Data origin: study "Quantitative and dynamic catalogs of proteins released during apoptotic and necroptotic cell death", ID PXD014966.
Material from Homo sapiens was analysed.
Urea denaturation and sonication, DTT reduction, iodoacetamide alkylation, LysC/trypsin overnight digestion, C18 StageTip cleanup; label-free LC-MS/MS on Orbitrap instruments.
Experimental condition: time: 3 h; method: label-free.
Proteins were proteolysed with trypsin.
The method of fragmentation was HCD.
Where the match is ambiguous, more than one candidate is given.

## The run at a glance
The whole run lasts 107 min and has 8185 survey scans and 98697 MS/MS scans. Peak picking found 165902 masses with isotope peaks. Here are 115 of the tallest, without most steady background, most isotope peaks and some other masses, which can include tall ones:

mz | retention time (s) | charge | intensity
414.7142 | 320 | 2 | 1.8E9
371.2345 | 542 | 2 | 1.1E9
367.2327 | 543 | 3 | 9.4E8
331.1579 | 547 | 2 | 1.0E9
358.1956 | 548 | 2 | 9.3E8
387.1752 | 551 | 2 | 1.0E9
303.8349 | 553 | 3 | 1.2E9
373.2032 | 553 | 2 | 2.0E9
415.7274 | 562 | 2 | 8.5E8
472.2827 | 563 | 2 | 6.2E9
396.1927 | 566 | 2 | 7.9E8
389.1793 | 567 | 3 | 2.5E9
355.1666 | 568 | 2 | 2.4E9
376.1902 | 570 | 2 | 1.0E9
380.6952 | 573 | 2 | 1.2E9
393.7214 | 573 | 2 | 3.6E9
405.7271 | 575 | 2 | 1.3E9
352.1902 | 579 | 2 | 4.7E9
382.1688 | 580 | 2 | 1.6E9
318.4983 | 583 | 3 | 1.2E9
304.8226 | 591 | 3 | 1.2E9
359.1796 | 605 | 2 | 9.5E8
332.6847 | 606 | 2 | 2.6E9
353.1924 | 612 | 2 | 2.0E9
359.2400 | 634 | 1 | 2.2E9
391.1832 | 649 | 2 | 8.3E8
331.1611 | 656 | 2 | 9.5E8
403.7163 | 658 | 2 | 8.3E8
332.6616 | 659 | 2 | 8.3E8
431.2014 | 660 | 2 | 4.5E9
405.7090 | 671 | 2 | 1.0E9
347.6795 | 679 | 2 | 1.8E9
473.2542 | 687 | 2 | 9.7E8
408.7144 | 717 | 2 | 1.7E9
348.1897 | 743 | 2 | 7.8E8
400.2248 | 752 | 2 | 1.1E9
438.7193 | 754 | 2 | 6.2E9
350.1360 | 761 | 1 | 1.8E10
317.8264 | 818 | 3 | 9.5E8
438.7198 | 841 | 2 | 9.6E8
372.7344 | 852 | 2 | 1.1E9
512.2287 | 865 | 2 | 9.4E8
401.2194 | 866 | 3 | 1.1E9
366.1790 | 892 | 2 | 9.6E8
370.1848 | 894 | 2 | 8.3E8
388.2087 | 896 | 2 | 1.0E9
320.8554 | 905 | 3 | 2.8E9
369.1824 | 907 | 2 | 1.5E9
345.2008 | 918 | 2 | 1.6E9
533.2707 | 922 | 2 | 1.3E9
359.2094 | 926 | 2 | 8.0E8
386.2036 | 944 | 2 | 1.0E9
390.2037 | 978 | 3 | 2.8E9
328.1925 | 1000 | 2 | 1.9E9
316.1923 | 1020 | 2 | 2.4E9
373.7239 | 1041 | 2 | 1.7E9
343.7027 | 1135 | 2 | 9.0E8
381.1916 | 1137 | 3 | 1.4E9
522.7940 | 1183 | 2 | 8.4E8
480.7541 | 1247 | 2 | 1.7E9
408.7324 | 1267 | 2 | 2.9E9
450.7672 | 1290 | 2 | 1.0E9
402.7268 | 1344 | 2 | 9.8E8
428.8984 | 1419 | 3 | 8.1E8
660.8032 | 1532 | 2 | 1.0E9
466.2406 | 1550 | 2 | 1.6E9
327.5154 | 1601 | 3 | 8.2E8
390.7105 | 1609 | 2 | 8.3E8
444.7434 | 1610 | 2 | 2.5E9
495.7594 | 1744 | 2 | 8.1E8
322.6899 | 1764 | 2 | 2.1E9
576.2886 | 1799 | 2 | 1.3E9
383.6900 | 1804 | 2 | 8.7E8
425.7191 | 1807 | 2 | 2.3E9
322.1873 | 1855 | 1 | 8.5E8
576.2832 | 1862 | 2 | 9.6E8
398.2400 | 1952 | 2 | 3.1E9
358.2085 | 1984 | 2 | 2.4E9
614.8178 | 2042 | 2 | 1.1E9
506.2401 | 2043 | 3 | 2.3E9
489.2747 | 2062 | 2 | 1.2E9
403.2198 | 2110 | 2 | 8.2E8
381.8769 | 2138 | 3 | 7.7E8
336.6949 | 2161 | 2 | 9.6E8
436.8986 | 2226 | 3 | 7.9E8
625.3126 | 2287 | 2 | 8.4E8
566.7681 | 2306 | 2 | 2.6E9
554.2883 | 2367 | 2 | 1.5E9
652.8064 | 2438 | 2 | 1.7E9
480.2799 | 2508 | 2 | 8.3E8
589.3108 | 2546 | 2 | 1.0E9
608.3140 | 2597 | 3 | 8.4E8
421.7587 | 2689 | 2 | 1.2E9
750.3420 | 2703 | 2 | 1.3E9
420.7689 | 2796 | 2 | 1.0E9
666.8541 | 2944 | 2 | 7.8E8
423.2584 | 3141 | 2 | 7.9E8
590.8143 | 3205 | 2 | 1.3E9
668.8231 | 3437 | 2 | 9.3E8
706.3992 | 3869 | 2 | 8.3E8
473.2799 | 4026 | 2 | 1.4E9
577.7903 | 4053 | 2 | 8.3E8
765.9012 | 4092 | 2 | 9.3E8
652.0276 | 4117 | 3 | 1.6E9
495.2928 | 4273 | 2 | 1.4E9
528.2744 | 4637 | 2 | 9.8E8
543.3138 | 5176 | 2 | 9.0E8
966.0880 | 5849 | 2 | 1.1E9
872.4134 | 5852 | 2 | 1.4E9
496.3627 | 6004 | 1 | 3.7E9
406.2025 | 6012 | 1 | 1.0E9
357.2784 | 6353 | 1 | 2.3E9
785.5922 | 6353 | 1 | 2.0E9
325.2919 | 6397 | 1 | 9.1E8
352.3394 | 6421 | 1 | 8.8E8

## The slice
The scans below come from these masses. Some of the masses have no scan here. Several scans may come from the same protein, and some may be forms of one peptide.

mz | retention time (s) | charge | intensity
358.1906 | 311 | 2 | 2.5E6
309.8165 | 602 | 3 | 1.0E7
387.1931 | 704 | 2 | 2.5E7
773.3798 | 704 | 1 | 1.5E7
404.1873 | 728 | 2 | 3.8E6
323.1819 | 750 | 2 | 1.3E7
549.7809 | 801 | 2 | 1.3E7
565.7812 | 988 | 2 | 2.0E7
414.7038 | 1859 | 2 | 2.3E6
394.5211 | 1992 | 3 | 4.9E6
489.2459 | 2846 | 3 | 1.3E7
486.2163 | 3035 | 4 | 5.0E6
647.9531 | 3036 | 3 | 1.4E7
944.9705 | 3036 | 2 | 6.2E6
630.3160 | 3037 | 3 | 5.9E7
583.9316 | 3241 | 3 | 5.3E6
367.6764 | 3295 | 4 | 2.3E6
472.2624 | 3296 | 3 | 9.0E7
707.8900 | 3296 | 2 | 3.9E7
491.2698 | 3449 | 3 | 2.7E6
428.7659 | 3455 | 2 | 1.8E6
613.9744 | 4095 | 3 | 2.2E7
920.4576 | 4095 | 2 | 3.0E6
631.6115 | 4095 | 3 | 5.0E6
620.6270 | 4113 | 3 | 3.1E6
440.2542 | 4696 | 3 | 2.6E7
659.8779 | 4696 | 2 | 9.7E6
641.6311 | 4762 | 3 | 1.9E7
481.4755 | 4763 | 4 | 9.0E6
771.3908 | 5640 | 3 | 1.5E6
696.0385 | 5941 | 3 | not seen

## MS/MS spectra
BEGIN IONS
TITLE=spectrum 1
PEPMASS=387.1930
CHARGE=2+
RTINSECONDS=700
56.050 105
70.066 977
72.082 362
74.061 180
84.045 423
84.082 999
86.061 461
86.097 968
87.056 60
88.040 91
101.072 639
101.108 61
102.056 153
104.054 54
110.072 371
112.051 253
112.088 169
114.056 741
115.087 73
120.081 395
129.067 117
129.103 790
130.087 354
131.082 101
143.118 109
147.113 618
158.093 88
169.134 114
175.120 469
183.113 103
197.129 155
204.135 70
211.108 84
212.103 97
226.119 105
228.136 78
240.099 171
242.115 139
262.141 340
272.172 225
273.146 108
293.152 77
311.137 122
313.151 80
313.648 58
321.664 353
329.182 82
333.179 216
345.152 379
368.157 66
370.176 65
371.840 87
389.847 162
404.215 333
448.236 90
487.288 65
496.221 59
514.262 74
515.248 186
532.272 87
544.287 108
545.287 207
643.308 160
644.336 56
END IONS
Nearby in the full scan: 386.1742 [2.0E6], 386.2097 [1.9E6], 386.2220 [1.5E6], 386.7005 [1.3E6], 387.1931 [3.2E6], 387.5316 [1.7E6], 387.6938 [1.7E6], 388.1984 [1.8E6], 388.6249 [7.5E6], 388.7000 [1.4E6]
Peak identities:
- 147.113: y1
- 262.141: y2
- 333.179: y3
- 404.215: y4
- 532.272: y5
- 114.056: b1
- 242.115: b2
- 370.176: b3
- 129.103: y1-H2O
- 130.087: y1-NH3
- 514.262: y5-H2O
- 515.248: y5-NH3
- 643.308: y6-NH3
- 321.664: y6-H2O(2+)
- 86.061: a1
- 84.045: Q-NH3 immonium
- 84.082: K-NH3 immonium
- 88.040: D immonium
- 101.072: Q immonium
- 101.108: K immonium
Shortlist:
* (+42.01)-AQQAADK | very high, 99%
Source protein: Myosin-9 (MYH9, P35579)

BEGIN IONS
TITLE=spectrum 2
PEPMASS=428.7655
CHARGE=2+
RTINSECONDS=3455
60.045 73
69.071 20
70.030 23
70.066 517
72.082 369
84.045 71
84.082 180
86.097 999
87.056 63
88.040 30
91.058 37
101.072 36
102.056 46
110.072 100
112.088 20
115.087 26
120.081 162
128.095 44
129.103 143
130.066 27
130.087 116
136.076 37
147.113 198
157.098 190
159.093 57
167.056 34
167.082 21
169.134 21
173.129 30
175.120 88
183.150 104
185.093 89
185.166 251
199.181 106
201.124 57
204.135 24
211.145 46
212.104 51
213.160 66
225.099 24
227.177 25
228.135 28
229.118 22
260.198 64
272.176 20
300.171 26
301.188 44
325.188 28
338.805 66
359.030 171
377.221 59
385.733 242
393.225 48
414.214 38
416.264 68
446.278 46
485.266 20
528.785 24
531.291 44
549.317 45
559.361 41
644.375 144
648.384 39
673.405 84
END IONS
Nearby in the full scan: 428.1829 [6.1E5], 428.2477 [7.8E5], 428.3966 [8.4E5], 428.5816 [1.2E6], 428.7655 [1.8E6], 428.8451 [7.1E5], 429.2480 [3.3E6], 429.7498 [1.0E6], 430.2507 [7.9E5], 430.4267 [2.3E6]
Peak identities:
- 175.120: y1
- 416.264: y3
- 531.291: y4
- 644.375: y5
- 213.160: b2
- 185.166: a2
- 72.082: V immonium
- 84.045: Q-NH3 immonium
- 86.097: L/I immonium
- 88.040: D immonium
- 101.072: Q immonium
- 112.088: R-NH3 immonium
Shortlist:
* LVLDQLR | very low, 25%
* VLLDQLR | very low, 20%
* anything else | low, 55%
Source protein: Myosin-9 (MYH9, P35579) (or a close relative), if the peptide is right

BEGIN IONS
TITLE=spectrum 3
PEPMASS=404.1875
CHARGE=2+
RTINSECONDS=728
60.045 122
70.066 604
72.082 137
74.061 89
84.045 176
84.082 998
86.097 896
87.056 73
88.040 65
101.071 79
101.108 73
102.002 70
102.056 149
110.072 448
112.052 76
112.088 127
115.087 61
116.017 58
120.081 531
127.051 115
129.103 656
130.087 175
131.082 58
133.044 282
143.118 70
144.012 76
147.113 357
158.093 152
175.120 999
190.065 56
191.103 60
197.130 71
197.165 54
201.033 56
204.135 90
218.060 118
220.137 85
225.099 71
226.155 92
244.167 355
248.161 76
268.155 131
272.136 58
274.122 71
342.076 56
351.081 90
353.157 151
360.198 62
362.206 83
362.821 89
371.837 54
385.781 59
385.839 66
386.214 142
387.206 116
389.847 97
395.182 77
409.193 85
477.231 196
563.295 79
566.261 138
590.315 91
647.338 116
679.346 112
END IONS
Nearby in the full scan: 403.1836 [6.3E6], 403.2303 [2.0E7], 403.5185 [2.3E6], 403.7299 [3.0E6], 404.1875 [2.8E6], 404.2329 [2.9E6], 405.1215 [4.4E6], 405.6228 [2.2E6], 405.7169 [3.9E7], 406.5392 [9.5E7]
Peak identities:
- 147.113: y1
- 248.161: y2
- 362.206: y3
- 477.231: y4
- 590.315: y5
- 647.338: y6
- 218.060: b2
- 129.103: y1-H2O
- 130.087: y1-NH3
- 133.044: a1
- 190.065: a2
- 395.182: p-H2O(2+)
- 74.061: T immonium
- 84.082: K-NH3 immonium
- 86.097: L/I immonium
- 87.056: N immonium
- 88.040: D immonium
- 101.108: K immonium
Shortlist:
* C(+57.02)GLDNTK | very high, 99%
Source protein: Cytoskeleton-associated protein 5 (CKAP5, Q14008)

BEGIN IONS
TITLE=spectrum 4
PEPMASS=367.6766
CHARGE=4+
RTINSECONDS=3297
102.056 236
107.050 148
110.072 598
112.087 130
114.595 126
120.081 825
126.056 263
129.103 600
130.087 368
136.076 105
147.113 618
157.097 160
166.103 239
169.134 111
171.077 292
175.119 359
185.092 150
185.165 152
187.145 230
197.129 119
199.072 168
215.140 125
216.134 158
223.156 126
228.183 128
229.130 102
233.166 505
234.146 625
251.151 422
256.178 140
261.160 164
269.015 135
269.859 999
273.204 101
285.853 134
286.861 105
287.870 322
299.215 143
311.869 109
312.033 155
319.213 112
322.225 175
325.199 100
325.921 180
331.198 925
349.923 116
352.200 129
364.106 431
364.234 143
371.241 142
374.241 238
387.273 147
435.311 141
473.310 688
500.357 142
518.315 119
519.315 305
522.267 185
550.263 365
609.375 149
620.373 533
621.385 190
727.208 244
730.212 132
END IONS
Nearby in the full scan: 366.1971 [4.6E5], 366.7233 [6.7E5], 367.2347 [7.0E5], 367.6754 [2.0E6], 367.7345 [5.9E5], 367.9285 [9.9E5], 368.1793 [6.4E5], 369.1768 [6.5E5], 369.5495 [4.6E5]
Peak identities:
- 147.113: y1
- 234.146: y2
- 331.198: y3
- 166.103: y3(2+)
- 256.178: b2
- 727.208: b5
- 364.106: b5(2+)
- 129.103: y1-H2O
- 130.087: y1-NH3
- 216.134: y2-H2O
- 157.097: y3-H2O(2+)
- 228.183: a2
- 102.056: E immonium
- 112.087: R-NH3 immonium
Shortlist:
* RVC(+57.02)EEIAIIPSK with an iron(III) ion in place of three protons (+52.911 Da); the site is not settled | low, 40%
* anything else | low, 60%
Source protein: Small ribosomal subunit protein eS17 (RPS17, P08708), if the peptide is right

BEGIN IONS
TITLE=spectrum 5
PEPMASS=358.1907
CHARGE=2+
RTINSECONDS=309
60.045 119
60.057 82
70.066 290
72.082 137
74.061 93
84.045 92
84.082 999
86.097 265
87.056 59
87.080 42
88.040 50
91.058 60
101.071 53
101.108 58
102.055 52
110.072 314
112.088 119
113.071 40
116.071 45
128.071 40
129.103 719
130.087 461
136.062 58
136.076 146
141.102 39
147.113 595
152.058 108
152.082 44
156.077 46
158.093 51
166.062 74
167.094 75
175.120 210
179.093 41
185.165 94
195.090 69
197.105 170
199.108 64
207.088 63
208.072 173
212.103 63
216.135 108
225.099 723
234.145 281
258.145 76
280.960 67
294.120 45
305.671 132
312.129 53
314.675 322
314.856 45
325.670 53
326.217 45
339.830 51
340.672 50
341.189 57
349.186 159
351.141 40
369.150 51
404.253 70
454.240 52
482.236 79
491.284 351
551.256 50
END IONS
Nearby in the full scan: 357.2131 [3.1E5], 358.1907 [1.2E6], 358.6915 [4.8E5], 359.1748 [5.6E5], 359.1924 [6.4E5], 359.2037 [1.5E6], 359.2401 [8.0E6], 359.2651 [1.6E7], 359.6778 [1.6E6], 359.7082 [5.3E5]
Peak identities:
- 147.113: y1
- 234.145: y2
- 404.253: y4
- 491.284: y5
- 314.675: y6(2+)
- 225.099: b2
- 312.129: b3
- 369.150: b4
- 482.236: b5
- 129.103: y1-H2O
- 130.087: y1-NH3
- 216.135: y2-H2O
- 305.671: y6-H2O(2+)
- 207.088: b2-H2O
- 294.120: b3-H2O
- 351.141: b4-H2O
- 551.256: b6-H2O
- 60.045: a1
- 197.105: a2
- 454.240: a5
- 349.186: p-H2O(2+)
- 258.145: int SGL
- 84.082: K-NH3 immonium
- 86.097: L/I immonium
- 101.108: K immonium
- 110.072: H immonium
Shortlist:
* SHSGLSK | very high, 99%
Source protein: DnaJ homolog subfamily C member 17 (DNAJC17, Q9NVM6)

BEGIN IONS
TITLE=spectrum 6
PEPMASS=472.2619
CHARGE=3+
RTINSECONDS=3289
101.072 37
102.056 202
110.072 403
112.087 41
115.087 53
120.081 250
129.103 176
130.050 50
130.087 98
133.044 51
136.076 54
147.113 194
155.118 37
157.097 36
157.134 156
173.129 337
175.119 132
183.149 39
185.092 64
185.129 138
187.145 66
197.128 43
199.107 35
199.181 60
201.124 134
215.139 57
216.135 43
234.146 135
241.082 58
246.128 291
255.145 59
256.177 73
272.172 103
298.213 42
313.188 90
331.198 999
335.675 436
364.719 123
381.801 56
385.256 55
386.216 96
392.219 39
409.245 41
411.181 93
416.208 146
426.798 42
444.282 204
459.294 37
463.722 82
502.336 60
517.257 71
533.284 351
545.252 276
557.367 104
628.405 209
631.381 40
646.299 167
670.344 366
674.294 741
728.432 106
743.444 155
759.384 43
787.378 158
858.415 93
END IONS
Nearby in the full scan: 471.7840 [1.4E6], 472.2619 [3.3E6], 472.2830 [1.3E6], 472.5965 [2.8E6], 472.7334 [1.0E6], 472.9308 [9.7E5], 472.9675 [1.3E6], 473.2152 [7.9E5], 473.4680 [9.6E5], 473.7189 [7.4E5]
Peak identities:
- 147.113: y1
- 234.146: y2
- 331.198: y3
- 444.282: y4
- 557.367: y5
- 628.405: y6
- 256.177: b2
- 416.208: b3
- 545.252: b4
- 674.294: b5
- 787.378: b6
- 858.415: b7
- 129.103: y1-H2O
- 130.087: y1-NH3
- 216.135: y2-H2O
- 313.188: y3-H2O
- 157.097: y3-H2O(2+)
- 517.257: a4
- 646.299: a5
- 759.384: a6
- 298.213: int IAI
- 102.056: E immonium
- 112.087: R-NH3 immonium
- 133.044: C(cam) immonium
Shortlist:
* RVC(+57.02)EEIAIIPSK | very high, 99%
Source protein: Small ribosomal subunit protein eS17 (RPS17, P08708)

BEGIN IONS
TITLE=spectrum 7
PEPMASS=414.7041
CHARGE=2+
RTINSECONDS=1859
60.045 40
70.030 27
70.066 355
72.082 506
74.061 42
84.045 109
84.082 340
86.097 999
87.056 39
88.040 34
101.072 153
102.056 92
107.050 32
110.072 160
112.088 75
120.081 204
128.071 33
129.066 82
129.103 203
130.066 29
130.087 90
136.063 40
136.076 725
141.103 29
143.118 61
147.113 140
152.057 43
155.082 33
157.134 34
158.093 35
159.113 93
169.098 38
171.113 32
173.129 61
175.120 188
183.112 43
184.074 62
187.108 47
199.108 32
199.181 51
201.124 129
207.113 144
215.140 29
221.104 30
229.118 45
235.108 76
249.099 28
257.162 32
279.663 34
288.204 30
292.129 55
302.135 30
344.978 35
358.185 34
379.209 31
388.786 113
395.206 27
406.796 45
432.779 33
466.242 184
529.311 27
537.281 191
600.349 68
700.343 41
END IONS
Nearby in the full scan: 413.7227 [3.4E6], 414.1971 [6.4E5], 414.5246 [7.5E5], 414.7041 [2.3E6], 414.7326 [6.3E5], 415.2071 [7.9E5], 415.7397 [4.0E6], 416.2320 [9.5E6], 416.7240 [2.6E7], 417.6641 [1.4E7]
Peak identities:
- 175.120: y1
- 379.209: y3
- 466.242: y4
- 537.281: y5
- 700.343: y6
- 129.066: b2
- 292.129: b3
- 158.093: y1-NH3
- 101.072: a2
- 60.045: S immonium
- 112.088: R-NH3 immonium
- 120.081: F immonium
- 136.076: Y immonium
Shortlist:
* GAYASFGR | high, 95%
Source protein: Isoform E47 of Transcription factor E2-alpha (TCF3, P15923-2) (or a close relative)

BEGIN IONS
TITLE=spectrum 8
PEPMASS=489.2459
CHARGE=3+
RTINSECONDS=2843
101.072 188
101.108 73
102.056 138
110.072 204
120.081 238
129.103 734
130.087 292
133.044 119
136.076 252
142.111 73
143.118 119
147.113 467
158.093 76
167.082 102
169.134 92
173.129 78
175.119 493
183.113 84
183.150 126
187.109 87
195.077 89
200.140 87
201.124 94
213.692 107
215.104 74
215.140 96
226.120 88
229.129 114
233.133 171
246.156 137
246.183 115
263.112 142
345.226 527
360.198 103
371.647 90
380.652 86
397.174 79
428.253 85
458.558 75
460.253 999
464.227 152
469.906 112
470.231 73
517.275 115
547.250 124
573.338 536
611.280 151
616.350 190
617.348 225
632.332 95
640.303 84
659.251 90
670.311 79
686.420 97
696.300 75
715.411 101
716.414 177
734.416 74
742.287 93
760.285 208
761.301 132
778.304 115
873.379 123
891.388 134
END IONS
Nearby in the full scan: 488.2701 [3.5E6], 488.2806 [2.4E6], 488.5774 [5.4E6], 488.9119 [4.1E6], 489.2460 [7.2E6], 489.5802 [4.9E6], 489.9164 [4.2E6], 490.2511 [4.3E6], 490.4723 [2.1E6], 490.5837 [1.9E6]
Peak identities:
- 147.113: y1
- 246.183: y2
- 428.253: b4
- 129.103: y1-H2O
- 130.087: y1-NH3
- 611.280: y10-NH3(2+)
- 101.108: a1
- 101.072: Q immonium
- 102.056: E immonium
Shortlist:
* KVEAQLQELQVK with an iron(III) ion in place of three protons (+52.911 Da) (unlocalised) | very low, 35%
* anything else | moderate, 65%
Source protein: Myosin-9 (MYH9, P35579), if the peptide is right

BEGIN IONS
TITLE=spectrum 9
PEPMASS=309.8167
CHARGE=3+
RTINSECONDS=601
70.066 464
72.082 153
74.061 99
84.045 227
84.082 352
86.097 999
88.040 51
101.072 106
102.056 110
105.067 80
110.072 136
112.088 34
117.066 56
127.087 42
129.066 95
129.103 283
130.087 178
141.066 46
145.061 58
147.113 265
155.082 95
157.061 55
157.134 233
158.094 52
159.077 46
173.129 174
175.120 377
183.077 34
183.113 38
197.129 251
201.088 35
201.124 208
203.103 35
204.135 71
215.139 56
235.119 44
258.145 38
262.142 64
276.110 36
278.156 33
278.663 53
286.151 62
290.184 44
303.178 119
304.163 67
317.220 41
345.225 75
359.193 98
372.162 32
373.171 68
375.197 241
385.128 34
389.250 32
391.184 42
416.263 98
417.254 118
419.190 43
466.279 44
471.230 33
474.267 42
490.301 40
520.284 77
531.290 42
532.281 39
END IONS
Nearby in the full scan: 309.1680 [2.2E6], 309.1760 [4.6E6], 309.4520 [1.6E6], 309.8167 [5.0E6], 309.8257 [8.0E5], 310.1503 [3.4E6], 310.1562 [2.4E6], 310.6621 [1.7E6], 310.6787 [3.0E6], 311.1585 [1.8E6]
Peak identities:
- 147.113: y1
- 74.061: y1(2+)
- 262.142: y2
- 359.193: y3
- 372.162: y6(2+)
- 129.103: y1-H2O
- 130.087: y1-NH3
- 157.134: a2
- 385.128: int SC(+57.02)H
- 70.066: P immonium
- 84.082: K-NH3 immonium
- 86.097: L/I immonium
- 88.040: D immonium
- 110.072: H immonium
Shortlist:
* ALSC(+57.02)HPDK | high, 95%
Source protein: DnaJ homolog subfamily C member 17 (DNAJC17, Q9NVM6)

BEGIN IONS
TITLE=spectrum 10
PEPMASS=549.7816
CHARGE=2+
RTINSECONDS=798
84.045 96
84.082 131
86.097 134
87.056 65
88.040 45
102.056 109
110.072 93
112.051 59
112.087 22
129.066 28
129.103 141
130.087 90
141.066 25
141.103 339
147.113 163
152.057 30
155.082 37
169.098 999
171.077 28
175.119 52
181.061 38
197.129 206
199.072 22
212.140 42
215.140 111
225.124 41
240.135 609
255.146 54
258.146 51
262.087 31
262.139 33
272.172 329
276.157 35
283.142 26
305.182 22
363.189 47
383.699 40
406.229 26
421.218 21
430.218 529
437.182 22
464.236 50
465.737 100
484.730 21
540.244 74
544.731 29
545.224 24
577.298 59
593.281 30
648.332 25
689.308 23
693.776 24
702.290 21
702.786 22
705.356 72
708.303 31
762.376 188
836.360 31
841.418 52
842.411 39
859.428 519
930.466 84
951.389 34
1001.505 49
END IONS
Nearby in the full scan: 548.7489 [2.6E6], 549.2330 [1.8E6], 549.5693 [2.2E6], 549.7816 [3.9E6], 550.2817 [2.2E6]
Peak identities:
- 147.113: y1
- 305.182: y3
- 406.229: y4
- 577.298: y6
- 648.332: y7
- 705.356: y8
- 762.376: y9
- 859.428: y10
- 430.218: y10(2+)
- 930.466: y11
- 465.737: y11(2+)
- 1001.505: y12
- 169.098: b2
- 240.135: b3
- 129.103: y1-H2O
- 130.087: y1-NH3
- 841.418: y10-H2O
- 421.218: y10-H2O(2+)
- 141.103: a2
- 212.140: a3
- 129.066: int GA
- 155.082: int PG
- 283.142: int APGG
- 84.082: K-NH3 immonium
- 87.056: N immonium
Shortlist:
* PAAPGGAGNTGTK | very high, 99%
Source protein: Cytoskeleton-associated protein 5 (CKAP5, Q14008)

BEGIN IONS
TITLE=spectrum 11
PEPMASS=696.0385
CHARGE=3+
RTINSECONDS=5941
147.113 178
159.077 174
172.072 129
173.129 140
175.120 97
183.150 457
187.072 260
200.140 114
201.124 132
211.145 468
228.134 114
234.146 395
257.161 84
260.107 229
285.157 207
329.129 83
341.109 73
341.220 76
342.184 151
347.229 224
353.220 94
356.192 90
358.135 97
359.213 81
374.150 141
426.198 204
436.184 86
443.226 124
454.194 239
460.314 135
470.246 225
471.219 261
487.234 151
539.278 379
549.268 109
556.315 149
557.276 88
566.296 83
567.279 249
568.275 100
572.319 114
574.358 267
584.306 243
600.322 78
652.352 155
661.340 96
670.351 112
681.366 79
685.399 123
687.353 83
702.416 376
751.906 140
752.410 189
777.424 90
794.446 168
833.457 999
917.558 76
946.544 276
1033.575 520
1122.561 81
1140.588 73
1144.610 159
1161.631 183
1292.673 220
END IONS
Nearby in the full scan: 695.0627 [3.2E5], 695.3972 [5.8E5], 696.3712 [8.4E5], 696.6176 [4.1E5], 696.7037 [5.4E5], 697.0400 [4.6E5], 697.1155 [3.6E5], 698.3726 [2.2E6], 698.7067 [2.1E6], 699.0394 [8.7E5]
Peak identities:
- 147.113: y1
- 234.146: y2
- 347.229: y3
- 460.314: y4
- 574.358: y5
- 702.416: y6
- 833.457: y7
- 946.544: y8
- 1033.575: y9
- 1161.631: y10
- 1292.673: y11
- 751.906: y13(2+)
- 187.072: b2
- 358.135: b4
- 471.219: b5
- 584.306: b6
- 794.446: b8
- 1144.610: y10-NH3
- 572.319: y10-H2O(2+)
- 341.109: b4-NH3
- 454.194: b5-NH3
- 566.296: b6-H2O
- 567.279: b6-NH3
- 1122.561: b11-H2O
- 159.077: a2
- 443.226: a5
- 172.072: int GN
- 173.129: int SI-CO
- 183.150: int LP-CO
- 200.140: int NI-CO
- 201.124: int SI
- 211.145: int LP
- 228.134: int NI
- 260.107: int MQ
- 285.157: int GNI
- 341.220: int NIL
- 342.184: int PIM
- 356.192: int QNL
- 374.150: int MQN
- 470.246: int PIMQ
- 487.234: int IMQN
- 557.276: int PIMQS
- 752.410: y13(2+) 13C
Shortlist:
* GEGNILPIMQSIMQNLLSK | very high, 99%
Source protein: Peroxisomal biogenesis factor 19 (PEX19, P40855)

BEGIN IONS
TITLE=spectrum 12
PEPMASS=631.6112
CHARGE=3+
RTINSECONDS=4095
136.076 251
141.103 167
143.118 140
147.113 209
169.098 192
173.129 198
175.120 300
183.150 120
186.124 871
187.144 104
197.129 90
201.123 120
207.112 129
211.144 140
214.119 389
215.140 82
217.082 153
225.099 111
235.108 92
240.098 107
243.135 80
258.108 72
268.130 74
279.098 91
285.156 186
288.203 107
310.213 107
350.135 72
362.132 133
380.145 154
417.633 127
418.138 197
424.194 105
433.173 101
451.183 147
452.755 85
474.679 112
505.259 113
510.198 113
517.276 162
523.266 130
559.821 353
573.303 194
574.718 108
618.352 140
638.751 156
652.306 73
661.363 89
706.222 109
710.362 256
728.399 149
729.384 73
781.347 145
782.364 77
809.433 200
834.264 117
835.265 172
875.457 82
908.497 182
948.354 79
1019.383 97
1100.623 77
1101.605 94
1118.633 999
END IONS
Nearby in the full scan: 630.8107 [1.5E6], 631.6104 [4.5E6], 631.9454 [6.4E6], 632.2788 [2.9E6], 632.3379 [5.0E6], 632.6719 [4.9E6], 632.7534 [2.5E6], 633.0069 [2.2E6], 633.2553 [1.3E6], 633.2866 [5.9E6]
Peak identities:
- 147.113: y1
- 505.259: y4
- 618.352: y5
- 875.457: y7
- 225.099: b2
- 424.194: b4
- 523.266: b5
- 834.264: b7
- 417.633: b7(2+)
- 728.399: y6-H2O
- 729.384: y6-NH3
Shortlist:
* HSQAVEELAEQLEQTK plus an iron(III) ion in place of three protons (+52.911 Da), site not determined | low, 40%
* anything else | low, 60%
Source protein: Myosin-9 (MYH9, P35579), if the peptide is right

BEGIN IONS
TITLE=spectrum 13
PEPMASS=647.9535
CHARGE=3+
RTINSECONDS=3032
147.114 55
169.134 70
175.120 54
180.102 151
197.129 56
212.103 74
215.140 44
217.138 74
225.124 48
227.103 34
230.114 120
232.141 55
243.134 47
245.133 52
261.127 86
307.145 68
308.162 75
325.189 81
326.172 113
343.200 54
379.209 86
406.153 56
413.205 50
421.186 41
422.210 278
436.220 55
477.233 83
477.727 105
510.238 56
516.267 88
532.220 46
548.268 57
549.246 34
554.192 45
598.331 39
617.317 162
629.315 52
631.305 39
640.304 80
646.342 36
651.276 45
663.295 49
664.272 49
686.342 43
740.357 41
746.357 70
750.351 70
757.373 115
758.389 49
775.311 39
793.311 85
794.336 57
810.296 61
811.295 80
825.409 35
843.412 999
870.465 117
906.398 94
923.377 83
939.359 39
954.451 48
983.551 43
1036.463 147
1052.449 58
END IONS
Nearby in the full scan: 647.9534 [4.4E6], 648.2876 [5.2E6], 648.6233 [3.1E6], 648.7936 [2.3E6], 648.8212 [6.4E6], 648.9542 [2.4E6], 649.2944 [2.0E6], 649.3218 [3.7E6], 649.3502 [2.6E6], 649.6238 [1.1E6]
Peak identities:
- 147.114: y1
- 307.145: y2
- 421.186: y3
- 549.246: y4
- 664.272: y5
- 793.311: y6
- 906.398: y7
- 510.238: y8(2+)
- 810.296: b6
- 923.377: b7
- 1036.463: b8
- 532.220: y4-NH3
- 775.311: y6-H2O
- 686.342: y11-H2O(2+)
Shortlist:
* KLEEEQIILEDQNC(+57.02)K with an iron(III) ion in place of three protons (+52.911 Da) (unlocalised) | high, 90%
Source protein: Myosin-9 (MYH9, P35579)

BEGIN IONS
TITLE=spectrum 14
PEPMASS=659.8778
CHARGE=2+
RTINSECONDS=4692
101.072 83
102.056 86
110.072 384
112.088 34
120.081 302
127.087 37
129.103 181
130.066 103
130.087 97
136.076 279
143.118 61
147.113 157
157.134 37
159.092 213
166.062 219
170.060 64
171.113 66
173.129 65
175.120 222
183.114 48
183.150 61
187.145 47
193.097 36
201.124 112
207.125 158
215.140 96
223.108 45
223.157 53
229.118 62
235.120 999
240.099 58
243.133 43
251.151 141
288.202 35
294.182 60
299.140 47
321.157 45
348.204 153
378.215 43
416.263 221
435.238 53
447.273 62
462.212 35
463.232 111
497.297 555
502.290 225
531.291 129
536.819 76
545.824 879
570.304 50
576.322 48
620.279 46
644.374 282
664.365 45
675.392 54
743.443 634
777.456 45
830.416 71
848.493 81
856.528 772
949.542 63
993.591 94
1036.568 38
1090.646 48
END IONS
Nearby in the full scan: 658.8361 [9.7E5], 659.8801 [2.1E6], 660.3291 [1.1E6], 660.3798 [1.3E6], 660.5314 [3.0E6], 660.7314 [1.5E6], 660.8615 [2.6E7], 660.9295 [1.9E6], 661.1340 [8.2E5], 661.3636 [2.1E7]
Peak identities:
- 175.120: y1
- 288.202: y2
- 416.263: y3
- 531.291: y4
- 644.374: y5
- 743.443: y6
- 856.528: y7
- 993.591: y8
- 497.297: y8(2+)
- 1090.646: y9
- 545.824: y9(2+)
- 229.118: b2
- 463.232: b4
- 576.322: b5
- 675.392: b6
- 536.819: y9-H2O(2+)
- 201.124: a2
- 435.238: a4
- 207.125: int PH-CO
- 223.157: int HL-CO
- 235.120: int PH
- 251.151: int HL
- 348.204: int PHL
- 447.273: int PHLV
- 101.072: Q immonium
- 110.072: H immonium
- 112.088: R-NH3 immonium
Shortlist:
* LDPHLVLDQLR | very high, 99%
Source protein: Myosin-9 (MYH9, P35579) (or a close relative)

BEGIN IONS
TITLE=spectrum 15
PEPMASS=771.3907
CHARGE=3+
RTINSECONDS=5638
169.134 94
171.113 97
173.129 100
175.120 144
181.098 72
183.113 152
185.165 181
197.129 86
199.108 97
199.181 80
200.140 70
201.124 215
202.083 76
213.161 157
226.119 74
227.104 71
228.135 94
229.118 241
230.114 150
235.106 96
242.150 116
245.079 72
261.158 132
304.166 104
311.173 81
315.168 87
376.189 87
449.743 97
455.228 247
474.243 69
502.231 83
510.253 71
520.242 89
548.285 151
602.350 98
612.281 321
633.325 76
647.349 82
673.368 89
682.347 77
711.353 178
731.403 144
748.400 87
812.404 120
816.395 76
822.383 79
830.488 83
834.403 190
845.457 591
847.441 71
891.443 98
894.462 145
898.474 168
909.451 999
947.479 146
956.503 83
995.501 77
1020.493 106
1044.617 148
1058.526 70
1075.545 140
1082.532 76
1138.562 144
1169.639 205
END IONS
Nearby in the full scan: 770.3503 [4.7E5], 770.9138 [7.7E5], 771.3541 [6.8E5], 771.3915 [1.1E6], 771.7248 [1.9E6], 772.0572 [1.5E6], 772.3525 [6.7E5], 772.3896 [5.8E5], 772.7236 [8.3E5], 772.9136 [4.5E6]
Peak identities:
- 612.281: y5
- 711.353: y6
- 812.404: y7
- 909.451: y8
- 455.228: y8(2+)
- 1138.562: y10
- 229.118: b2
- 376.189: b3
- 520.242: b5
- 633.325: b6
- 834.403: b8
- 947.479: b9
- 1075.545: b10
- 548.285: y5-CH4SO
- 647.349: y6-CH4SO
- 748.400: y7-CH4SO
- 845.457: y8-CH4SO
- 891.443: y8-H2O
- 1020.493: y9-NH3
- 510.253: y9-H2O(2+)
- 502.231: b5-H2O
- 816.395: b8-H2O
- 1058.526: b10-NH3
- 201.124: a2
- 171.113: int PT-CO
- 181.098: int PT-H2O
- 199.108: int PT
- 200.140: int NL-CO
- 202.083: int SN
- 226.119: int QP
- 228.135: int NL
- 230.114: int TQ
- 242.150: int LQ
- 315.168: int LSN
Shortlist:
* LDFGSLSNLQVTQPTVGM(+15.99)NFK | very high, 99%
Source protein: Small ribosomal subunit protein eS17 (RPS17, P08708)

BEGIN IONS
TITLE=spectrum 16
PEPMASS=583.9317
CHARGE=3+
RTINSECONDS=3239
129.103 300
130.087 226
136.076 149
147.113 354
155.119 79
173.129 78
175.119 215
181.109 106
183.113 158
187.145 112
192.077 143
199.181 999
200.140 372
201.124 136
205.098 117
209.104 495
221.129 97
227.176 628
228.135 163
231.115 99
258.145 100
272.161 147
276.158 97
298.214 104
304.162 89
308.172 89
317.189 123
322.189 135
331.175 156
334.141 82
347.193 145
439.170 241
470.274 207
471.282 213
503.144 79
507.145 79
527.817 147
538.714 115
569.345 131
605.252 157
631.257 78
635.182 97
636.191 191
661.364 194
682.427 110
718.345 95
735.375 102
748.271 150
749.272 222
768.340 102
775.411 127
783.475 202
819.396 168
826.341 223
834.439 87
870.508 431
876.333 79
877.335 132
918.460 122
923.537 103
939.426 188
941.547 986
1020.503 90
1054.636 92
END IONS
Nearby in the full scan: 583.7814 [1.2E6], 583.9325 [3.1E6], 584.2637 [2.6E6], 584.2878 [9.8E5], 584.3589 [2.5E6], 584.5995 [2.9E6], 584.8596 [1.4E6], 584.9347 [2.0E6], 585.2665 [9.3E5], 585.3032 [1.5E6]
Peak identities:
- 147.113: y1
- 276.158: y2
- 347.193: y3
- 661.364: y7
- 331.175: y7(2+)
- 209.104: b2
- 322.189: b3
- 635.182: b5
- 748.271: b6
- 876.333: b7
- 129.103: y1-H2O
- 130.087: y1-NH3
- 258.145: y2-H2O
- 181.109: a2
Shortlist:
* AHLMEIQVNGGTVAEK with an iron(III) ion in place of three protons (+52.911 Da) (unlocalised) | high, 90%
Source protein: Large ribosomal subunit protein uL3 (RPL3, P39023)

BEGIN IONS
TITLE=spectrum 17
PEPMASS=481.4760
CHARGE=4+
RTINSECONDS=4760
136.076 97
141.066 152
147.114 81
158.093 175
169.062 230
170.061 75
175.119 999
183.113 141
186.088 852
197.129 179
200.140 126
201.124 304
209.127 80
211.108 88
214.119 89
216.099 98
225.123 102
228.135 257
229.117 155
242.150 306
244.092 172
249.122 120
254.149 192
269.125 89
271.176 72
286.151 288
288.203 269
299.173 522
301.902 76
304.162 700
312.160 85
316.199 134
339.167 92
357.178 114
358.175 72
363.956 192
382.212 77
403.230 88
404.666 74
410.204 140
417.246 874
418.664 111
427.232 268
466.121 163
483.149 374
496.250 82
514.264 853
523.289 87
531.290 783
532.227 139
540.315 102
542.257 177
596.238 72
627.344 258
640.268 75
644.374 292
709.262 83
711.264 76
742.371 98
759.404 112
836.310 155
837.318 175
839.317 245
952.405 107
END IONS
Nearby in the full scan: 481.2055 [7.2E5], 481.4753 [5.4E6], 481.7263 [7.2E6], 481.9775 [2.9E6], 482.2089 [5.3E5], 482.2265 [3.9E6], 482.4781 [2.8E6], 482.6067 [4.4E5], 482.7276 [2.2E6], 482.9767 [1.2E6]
Peak identities:
- 175.119: y1
- 304.162: y2
- 417.246: y3
- 209.127: y3(2+)
- 531.290: y4
- 644.374: y5
- 759.404: y6
- 186.088: b2
- 299.173: b3
- 427.232: b4
- 540.315: b5
- 836.310: b7
- 286.151: y2-H2O
- 514.264: y4-NH3
- 627.344: y5-NH3
- 742.371: y6-NH3
- 169.062: b2-NH3
- 410.204: b4-NH3
- 523.289: b5-NH3
- 158.093: a2
- 271.176: a3
- 200.140: int NL-CO
- 201.124: int DL-CO
- 216.099: int NT
- 228.135: int NL
- 229.117: int DL
- 242.150: int LQ
- 339.167: int NLE-H2O
- 357.178: int NLE
Shortlist:
* ANLQIDQINTDLNLER plus an iron(III) ion in place of three protons (+52.911 Da), site not determined | high, 90%
Source protein: Myosin-9 (MYH9, P35579)

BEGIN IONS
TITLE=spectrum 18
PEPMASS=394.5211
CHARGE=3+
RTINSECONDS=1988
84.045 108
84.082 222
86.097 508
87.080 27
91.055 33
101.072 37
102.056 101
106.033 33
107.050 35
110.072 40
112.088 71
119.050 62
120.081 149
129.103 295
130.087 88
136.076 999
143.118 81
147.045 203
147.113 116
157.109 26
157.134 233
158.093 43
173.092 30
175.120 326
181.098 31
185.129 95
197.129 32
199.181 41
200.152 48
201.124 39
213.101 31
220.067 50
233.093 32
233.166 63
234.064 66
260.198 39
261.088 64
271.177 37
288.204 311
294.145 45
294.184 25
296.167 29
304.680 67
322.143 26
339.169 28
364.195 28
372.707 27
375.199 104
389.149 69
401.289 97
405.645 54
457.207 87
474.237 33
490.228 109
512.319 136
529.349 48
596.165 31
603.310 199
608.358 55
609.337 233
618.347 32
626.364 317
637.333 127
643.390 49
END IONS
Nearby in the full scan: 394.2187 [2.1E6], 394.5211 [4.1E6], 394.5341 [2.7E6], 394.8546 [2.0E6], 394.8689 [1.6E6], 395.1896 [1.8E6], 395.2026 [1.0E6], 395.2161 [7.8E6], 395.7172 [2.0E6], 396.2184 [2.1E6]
Peak identities:
- 147.113: y1
- 260.198: y2
- 234.064: b3(2+)
- 596.165: b4
- 129.103: y1-H2O
- 130.087: y1-NH3
- 84.045: E-H2O immonium
- 84.082: K-NH3 immonium
- 86.097: L/I immonium
- 101.072: Q immonium
- 102.056: E immonium
- 112.088: R-NH3 immonium
Shortlist:
* REQEVNILK plus an iron(III) ion in place of three protons (+52.911 Da), site not determined | low, 40%
* anything else | low, 60%
Source protein: Myosin-9 (MYH9, P35579), if the peptide is right

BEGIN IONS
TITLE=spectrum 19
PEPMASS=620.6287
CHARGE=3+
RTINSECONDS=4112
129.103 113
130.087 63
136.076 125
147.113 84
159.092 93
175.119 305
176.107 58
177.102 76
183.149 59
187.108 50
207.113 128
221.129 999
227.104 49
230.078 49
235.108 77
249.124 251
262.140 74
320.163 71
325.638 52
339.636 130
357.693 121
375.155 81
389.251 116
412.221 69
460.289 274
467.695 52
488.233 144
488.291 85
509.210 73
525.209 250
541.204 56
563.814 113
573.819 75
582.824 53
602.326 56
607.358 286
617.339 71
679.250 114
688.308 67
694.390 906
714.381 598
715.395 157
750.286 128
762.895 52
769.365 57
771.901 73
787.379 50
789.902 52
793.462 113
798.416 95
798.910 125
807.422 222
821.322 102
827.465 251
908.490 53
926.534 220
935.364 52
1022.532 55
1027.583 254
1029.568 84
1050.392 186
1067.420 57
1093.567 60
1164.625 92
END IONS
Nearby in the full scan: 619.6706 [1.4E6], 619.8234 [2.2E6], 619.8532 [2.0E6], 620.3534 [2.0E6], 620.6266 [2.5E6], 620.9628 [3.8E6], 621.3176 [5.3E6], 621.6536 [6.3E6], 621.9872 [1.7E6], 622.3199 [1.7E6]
Peak identities:
- 175.119: y1
- 389.251: y3
- 460.289: y4
- 607.358: y5
- 694.390: y6
- 793.462: y7
- 908.490: y8
- 1022.532: y9
- 1093.567: y10
- 1067.420: b9
- 541.204: b4-H2O
- 679.250: b5-NH3
- 339.636: b5-H2O(2+)
- 750.286: b6-NH3
- 375.155: b6-H2O(2+)
- 821.322: b7-NH3
- 935.364: b8-NH3
- 467.695: b8-H2O(2+)
- 1050.392: b9-NH3
- 525.209: b9-H2O(2+)
- 159.092: W immonium
Shortlist:
* QDWEHAANDVSFATIR | very high, 99%
Source protein: Signal transducer and activator of transcription 1-alpha/beta (STAT1, P42224)
Likely interfering peptide: TFAYTNHTVLPEALER (3+), giving b2 249.124, b3 320.163, y6 714.381, y7 827.465, y8 926.534, y9 1027.583

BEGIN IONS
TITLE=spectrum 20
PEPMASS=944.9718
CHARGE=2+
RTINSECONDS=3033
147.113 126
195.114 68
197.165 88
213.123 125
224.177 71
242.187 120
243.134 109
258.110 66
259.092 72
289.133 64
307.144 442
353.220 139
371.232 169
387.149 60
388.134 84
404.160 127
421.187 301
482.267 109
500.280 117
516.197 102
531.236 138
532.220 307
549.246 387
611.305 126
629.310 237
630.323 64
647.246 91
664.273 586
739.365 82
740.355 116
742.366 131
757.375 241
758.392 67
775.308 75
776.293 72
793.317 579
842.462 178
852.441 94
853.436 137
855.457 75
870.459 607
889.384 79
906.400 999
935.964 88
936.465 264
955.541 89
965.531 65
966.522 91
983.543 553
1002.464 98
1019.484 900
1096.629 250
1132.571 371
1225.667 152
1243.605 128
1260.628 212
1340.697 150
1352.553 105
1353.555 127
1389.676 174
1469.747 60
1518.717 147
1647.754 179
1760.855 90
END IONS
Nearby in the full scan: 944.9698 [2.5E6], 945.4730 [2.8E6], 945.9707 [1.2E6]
Compared with scan 13, the neutral mass is about 52.91 Da lighter. The peaks in common include that scan's y1, y2, y3, y4, y5, y6 and y7. Shifted by that mass: that scan's b6 to 757.375, b7 to 870.459, b8 to 983.543.
Peak identities:
- 147.113: y1
- 307.144: y2
- 421.187: y3
- 549.246: y4
- 664.273: y5
- 793.317: y6
- 906.400: y7
- 1019.484: y8
- 1132.571: y9
- 1260.628: y10
- 1389.676: y11
- 1518.717: y12
- 1647.754: y13
- 1760.855: y14
- 242.187: b2
- 371.232: b3
- 629.310: b5
- 757.375: b6
- 870.459: b7
- 983.543: b8
- 1096.629: b9
- 1225.667: b10
- 1340.697: b11
- 289.133: y2-H2O
- 404.160: y3-NH3
- 531.236: y4-H2O
- 532.220: y4-NH3
- 647.246: y5-NH3
- 775.308: y6-H2O
- 776.293: y6-NH3
- 1002.464: y8-NH3
- 1243.605: y10-NH3
- 224.177: b2-H2O
- 353.220: b3-H2O
- 482.267: b4-H2O
- 611.305: b5-H2O
- 739.365: b6-H2O
- 740.355: b6-NH3
- 852.441: b7-H2O
- 853.436: b7-NH3
- 965.531: b8-H2O
- 966.522: b8-NH3
- 842.462: a7
- 935.964: p-H2O(2+)
- 936.465: p-NH3(2+)
- 243.134: int LE
- 258.110: int EQ
- 259.092: int EE
- 388.134: int EEE
- 516.197: int EEEQ
Shortlist:
* KLEEEQIILEDQNC(+57.02)K | very high, 99%
Source protein: Myosin-9 (MYH9, P35579)

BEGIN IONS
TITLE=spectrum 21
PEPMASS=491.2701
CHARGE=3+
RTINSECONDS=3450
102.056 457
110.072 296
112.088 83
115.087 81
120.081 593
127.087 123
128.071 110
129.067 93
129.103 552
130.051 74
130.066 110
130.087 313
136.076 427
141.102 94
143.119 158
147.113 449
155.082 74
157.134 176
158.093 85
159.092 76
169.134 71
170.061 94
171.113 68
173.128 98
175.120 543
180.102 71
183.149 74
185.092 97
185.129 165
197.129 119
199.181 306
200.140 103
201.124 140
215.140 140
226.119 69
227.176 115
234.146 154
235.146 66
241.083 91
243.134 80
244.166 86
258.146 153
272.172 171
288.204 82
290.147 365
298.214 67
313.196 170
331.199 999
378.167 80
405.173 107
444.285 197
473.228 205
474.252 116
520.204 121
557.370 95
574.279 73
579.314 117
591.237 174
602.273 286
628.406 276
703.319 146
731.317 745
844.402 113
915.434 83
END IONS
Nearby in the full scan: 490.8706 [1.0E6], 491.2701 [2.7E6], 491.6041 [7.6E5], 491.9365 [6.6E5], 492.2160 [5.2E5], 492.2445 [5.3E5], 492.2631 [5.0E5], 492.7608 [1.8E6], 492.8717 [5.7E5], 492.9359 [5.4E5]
Against scan 6, the neutral mass is about 57.02 Da heavier. Recurring here: scan 6's y1, y2, y3, y4, y5 and y6. Moved by the same mass: that scan's b2 to 313.196, b3 to 473.228, b4 to 602.273, b5 to 731.317, b6 to 844.402.
Peak identities:
- 147.113: y1
- 234.146: y2
- 331.199: y3
- 444.285: y4
- 557.370: y5
- 628.406: y6
- 313.196: b2
- 473.228: b3
- 602.273: b4
- 731.317: b5
- 844.402: b6
- 915.434: b7
- 129.103: y1-H2O
- 130.087: y1-NH3
- 574.279: a4
- 703.319: a5
- 298.214: int IAI
- 102.056: E immonium
- 112.088: R-NH3 immonium
Shortlist:
* (+57.02)-RVC(+57.02)EEIAIIPSK | moderate, 70%
* anything else | very low, 30%
Source protein: Small ribosomal subunit protein eS17 (RPS17, P08708), if the peptide is right

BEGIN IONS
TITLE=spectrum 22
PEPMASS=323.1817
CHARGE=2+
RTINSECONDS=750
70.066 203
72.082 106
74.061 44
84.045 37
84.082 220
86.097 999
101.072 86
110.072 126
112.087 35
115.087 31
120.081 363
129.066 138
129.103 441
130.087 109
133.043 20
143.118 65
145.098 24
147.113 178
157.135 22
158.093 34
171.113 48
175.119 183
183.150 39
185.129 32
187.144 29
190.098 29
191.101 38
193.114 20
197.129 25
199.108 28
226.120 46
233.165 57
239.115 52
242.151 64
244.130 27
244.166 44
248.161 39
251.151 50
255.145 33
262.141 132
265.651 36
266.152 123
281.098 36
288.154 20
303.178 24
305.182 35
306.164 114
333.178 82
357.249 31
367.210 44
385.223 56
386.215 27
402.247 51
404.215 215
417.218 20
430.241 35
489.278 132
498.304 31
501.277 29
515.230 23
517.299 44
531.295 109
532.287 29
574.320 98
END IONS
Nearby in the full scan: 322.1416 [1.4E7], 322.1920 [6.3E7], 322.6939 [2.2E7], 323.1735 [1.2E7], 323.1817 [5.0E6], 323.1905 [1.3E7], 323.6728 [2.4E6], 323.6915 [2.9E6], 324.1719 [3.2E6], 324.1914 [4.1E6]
Peak identities:
- 147.113: y1
- 262.141: y2
- 333.178: y3
- 404.215: y4
- 517.299: y5
- 574.320: y6
- 129.066: b2
- 242.151: b3
- 129.103: y1-H2O
- 130.087: y1-NH3
- 244.130: y2-H2O
- 101.072: a2
- 84.082: K-NH3 immonium
- 86.097: L/I immonium
Shortlist:
* AGLAADK | very high, 99%
Source protein: Cytoskeleton-associated protein 5 (CKAP5, Q14008) (or a close relative)

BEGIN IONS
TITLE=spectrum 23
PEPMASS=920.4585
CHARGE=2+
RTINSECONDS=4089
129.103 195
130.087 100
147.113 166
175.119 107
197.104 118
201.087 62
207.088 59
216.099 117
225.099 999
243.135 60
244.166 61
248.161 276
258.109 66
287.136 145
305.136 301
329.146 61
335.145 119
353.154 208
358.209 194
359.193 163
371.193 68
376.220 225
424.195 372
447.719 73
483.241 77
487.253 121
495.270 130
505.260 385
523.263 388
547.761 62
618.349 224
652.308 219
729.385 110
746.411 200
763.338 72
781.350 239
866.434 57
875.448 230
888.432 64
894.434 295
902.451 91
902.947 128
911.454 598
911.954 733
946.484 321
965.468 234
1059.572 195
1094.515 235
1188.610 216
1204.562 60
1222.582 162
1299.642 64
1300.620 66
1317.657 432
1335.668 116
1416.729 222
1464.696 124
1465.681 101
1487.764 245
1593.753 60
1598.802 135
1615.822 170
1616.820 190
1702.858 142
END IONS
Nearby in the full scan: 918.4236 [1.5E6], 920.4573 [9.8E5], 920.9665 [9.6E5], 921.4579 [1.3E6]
Peak identities:
- 147.113: y1
- 248.161: y2
- 376.220: y3
- 505.260: y4
- 618.349: y5
- 746.411: y6
- 875.448: y7
- 946.484: y8
- 1059.572: y9
- 1188.610: y10
- 1317.657: y11
- 1416.729: y12
- 1487.764: y13
- 1615.822: y14
- 1702.858: y15
- 225.099: b2
- 353.154: b3
- 424.195: b4
- 523.263: b5
- 652.308: b6
- 781.350: b7
- 894.434: b8
- 447.719: b8(2+)
- 965.468: b9
- 483.241: b9(2+)
- 1094.515: b10
- 547.761: b10(2+)
- 1222.582: b11
- 1335.668: b12
- 1464.696: b13
- 129.103: y1-H2O
- 130.087: y1-NH3
- 358.209: y3-H2O
- 359.193: y3-NH3
- 487.253: y4-H2O
- 729.385: y6-NH3
- 1299.642: y11-H2O
- 1300.620: y11-NH3
- 1598.802: y14-NH3
- 207.088: b2-H2O
- 335.145: b3-H2O
- 763.338: b7-H2O
- 1204.562: b11-H2O
- 197.104: a2
- 495.270: a5
- 866.434: a8
- 911.454: p-H2O(2+)
- 911.954: p-NH3(2+)
- 201.087: int AE
- 216.099: int SQ
- 243.135: int EL
- 258.109: int EQ
- 287.136: int SQA
- 329.146: int AEQ
- 371.193: int EQL
- 1616.820: y14 13C
Shortlist:
* HSQAVEELAEQLEQTK | very high, 99%
Source protein: Myosin-9 (MYH9, P35579)

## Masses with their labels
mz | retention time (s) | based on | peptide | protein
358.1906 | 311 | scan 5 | SHSGLSK | DNAJC17
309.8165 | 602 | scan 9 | ALSC(+57.02)HPDK | DNAJC17
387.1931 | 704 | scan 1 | (+42.01)-AQQAADK | MYH9
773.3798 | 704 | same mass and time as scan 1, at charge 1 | (+42.01)-AQQAADK | MYH9
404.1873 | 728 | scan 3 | C(+57.02)GLDNTK | CKAP5
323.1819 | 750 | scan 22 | AGLAADK | CKAP5 (or a close relative)
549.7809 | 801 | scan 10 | PAAPGGAGNTGTK | CKAP5
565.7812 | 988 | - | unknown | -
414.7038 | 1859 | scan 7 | GAYASFGR | TCF3 (or a close relative)
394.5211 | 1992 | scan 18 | REQEVNILK and an iron(III) ion in place of three protons (+52.911 Da), position not fixed by the fragments (only a guess) | MYH9, if the peptide is right
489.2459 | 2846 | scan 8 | KVEAQLQELQVK with an iron(III) ion in place of three protons (+52.911 Da); the site is not settled (only a guess) | MYH9, if the peptide is right
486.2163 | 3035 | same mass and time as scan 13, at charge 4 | KLEEEQIILEDQNC(+57.02)K with an iron(III) ion in place of three protons (+52.911 Da); the site is not settled | MYH9
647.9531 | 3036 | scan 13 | KLEEEQIILEDQNC(+57.02)K, carrying an iron(III) ion in place of three protons (+52.911 Da) at an undetermined site | MYH9
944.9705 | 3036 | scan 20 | KLEEEQIILEDQNC(+57.02)K | MYH9
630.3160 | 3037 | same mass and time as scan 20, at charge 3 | KLEEEQIILEDQNC(+57.02)K | MYH9
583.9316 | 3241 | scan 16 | AHLMEIQVNGGTVAEK and an iron(III) ion in place of three protons (+52.911 Da), position not fixed by the fragments | RPL3
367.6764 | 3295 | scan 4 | RVC(+57.02)EEIAIIPSK plus an iron(III) ion in place of three protons (+52.911 Da), site not determined (only a guess) | RPS17, if the peptide is right
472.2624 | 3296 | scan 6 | RVC(+57.02)EEIAIIPSK | RPS17
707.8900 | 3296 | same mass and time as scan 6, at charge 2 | RVC(+57.02)EEIAIIPSK | RPS17
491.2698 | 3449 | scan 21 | (+57.02)-RVC(+57.02)EEIAIIPSK (uncertain) | RPS17, if the peptide is right
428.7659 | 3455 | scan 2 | LVLDQLR (only a guess) | MYH9 (or a close relative), if the peptide is right
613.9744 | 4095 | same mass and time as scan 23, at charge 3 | HSQAVEELAEQLEQTK | MYH9
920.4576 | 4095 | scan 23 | HSQAVEELAEQLEQTK | MYH9
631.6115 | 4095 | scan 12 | HSQAVEELAEQLEQTK and an iron(III) ion in place of three protons (+52.911 Da), position not fixed by the fragments (only a guess) | MYH9, if the peptide is right
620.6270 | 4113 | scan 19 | QDWEHAANDVSFATIR | STAT1
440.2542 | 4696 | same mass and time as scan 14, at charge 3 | LDPHLVLDQLR | MYH9 (or a close relative)
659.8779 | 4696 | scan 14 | LDPHLVLDQLR | MYH9 (or a close relative)
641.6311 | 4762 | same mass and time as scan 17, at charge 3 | ANLQIDQINTDLNLER plus an iron(III) ion in place of three protons (+52.911 Da), site not determined | MYH9
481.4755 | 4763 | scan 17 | ANLQIDQINTDLNLER and an iron(III) ion in place of three protons (+52.911 Da), position not fixed by the fragments | MYH9
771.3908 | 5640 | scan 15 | LDFGSLSNLQVTQPTVGM(+15.99)NFK | RPS17
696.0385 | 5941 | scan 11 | GEGNILPIMQSIMQNLLSK | PEX19

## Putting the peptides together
- Scans 1, 13, 14, 17, 20 and 23: 5 peptides of Myosin-9 (MYH9, P35579). These scans cover residues 2-8, 683-693, 975-989, 1194-1209 and 1755-1770 of its 1960 residues. 1 of the peptides could also come from a close relative. Scans 2, 8, 12 and 18 may belong here too.
- Scans 3, 10 and 22: 3 peptides of Cytoskeleton-associated protein 5 (CKAP5, Q14008). These scans cover residues 505-511, 560-572 and 1946-1952 of its 2032 residues. 1 of the peptides could also come from a close relative.
- Scans 5 and 9: 2 peptides of DnaJ homolog subfamily C member 17 (DNAJC17, Q9NVM6). These scans cover residues 35-42 and 258-264 of its 304 residues.
- Scans 6 and 15: 2 peptides of Small ribosomal subunit protein eS17 (RPS17, P08708). These scans cover residues 33-44 and 109-129 of its 135 residues. Scans 4 and 21 may belong here too.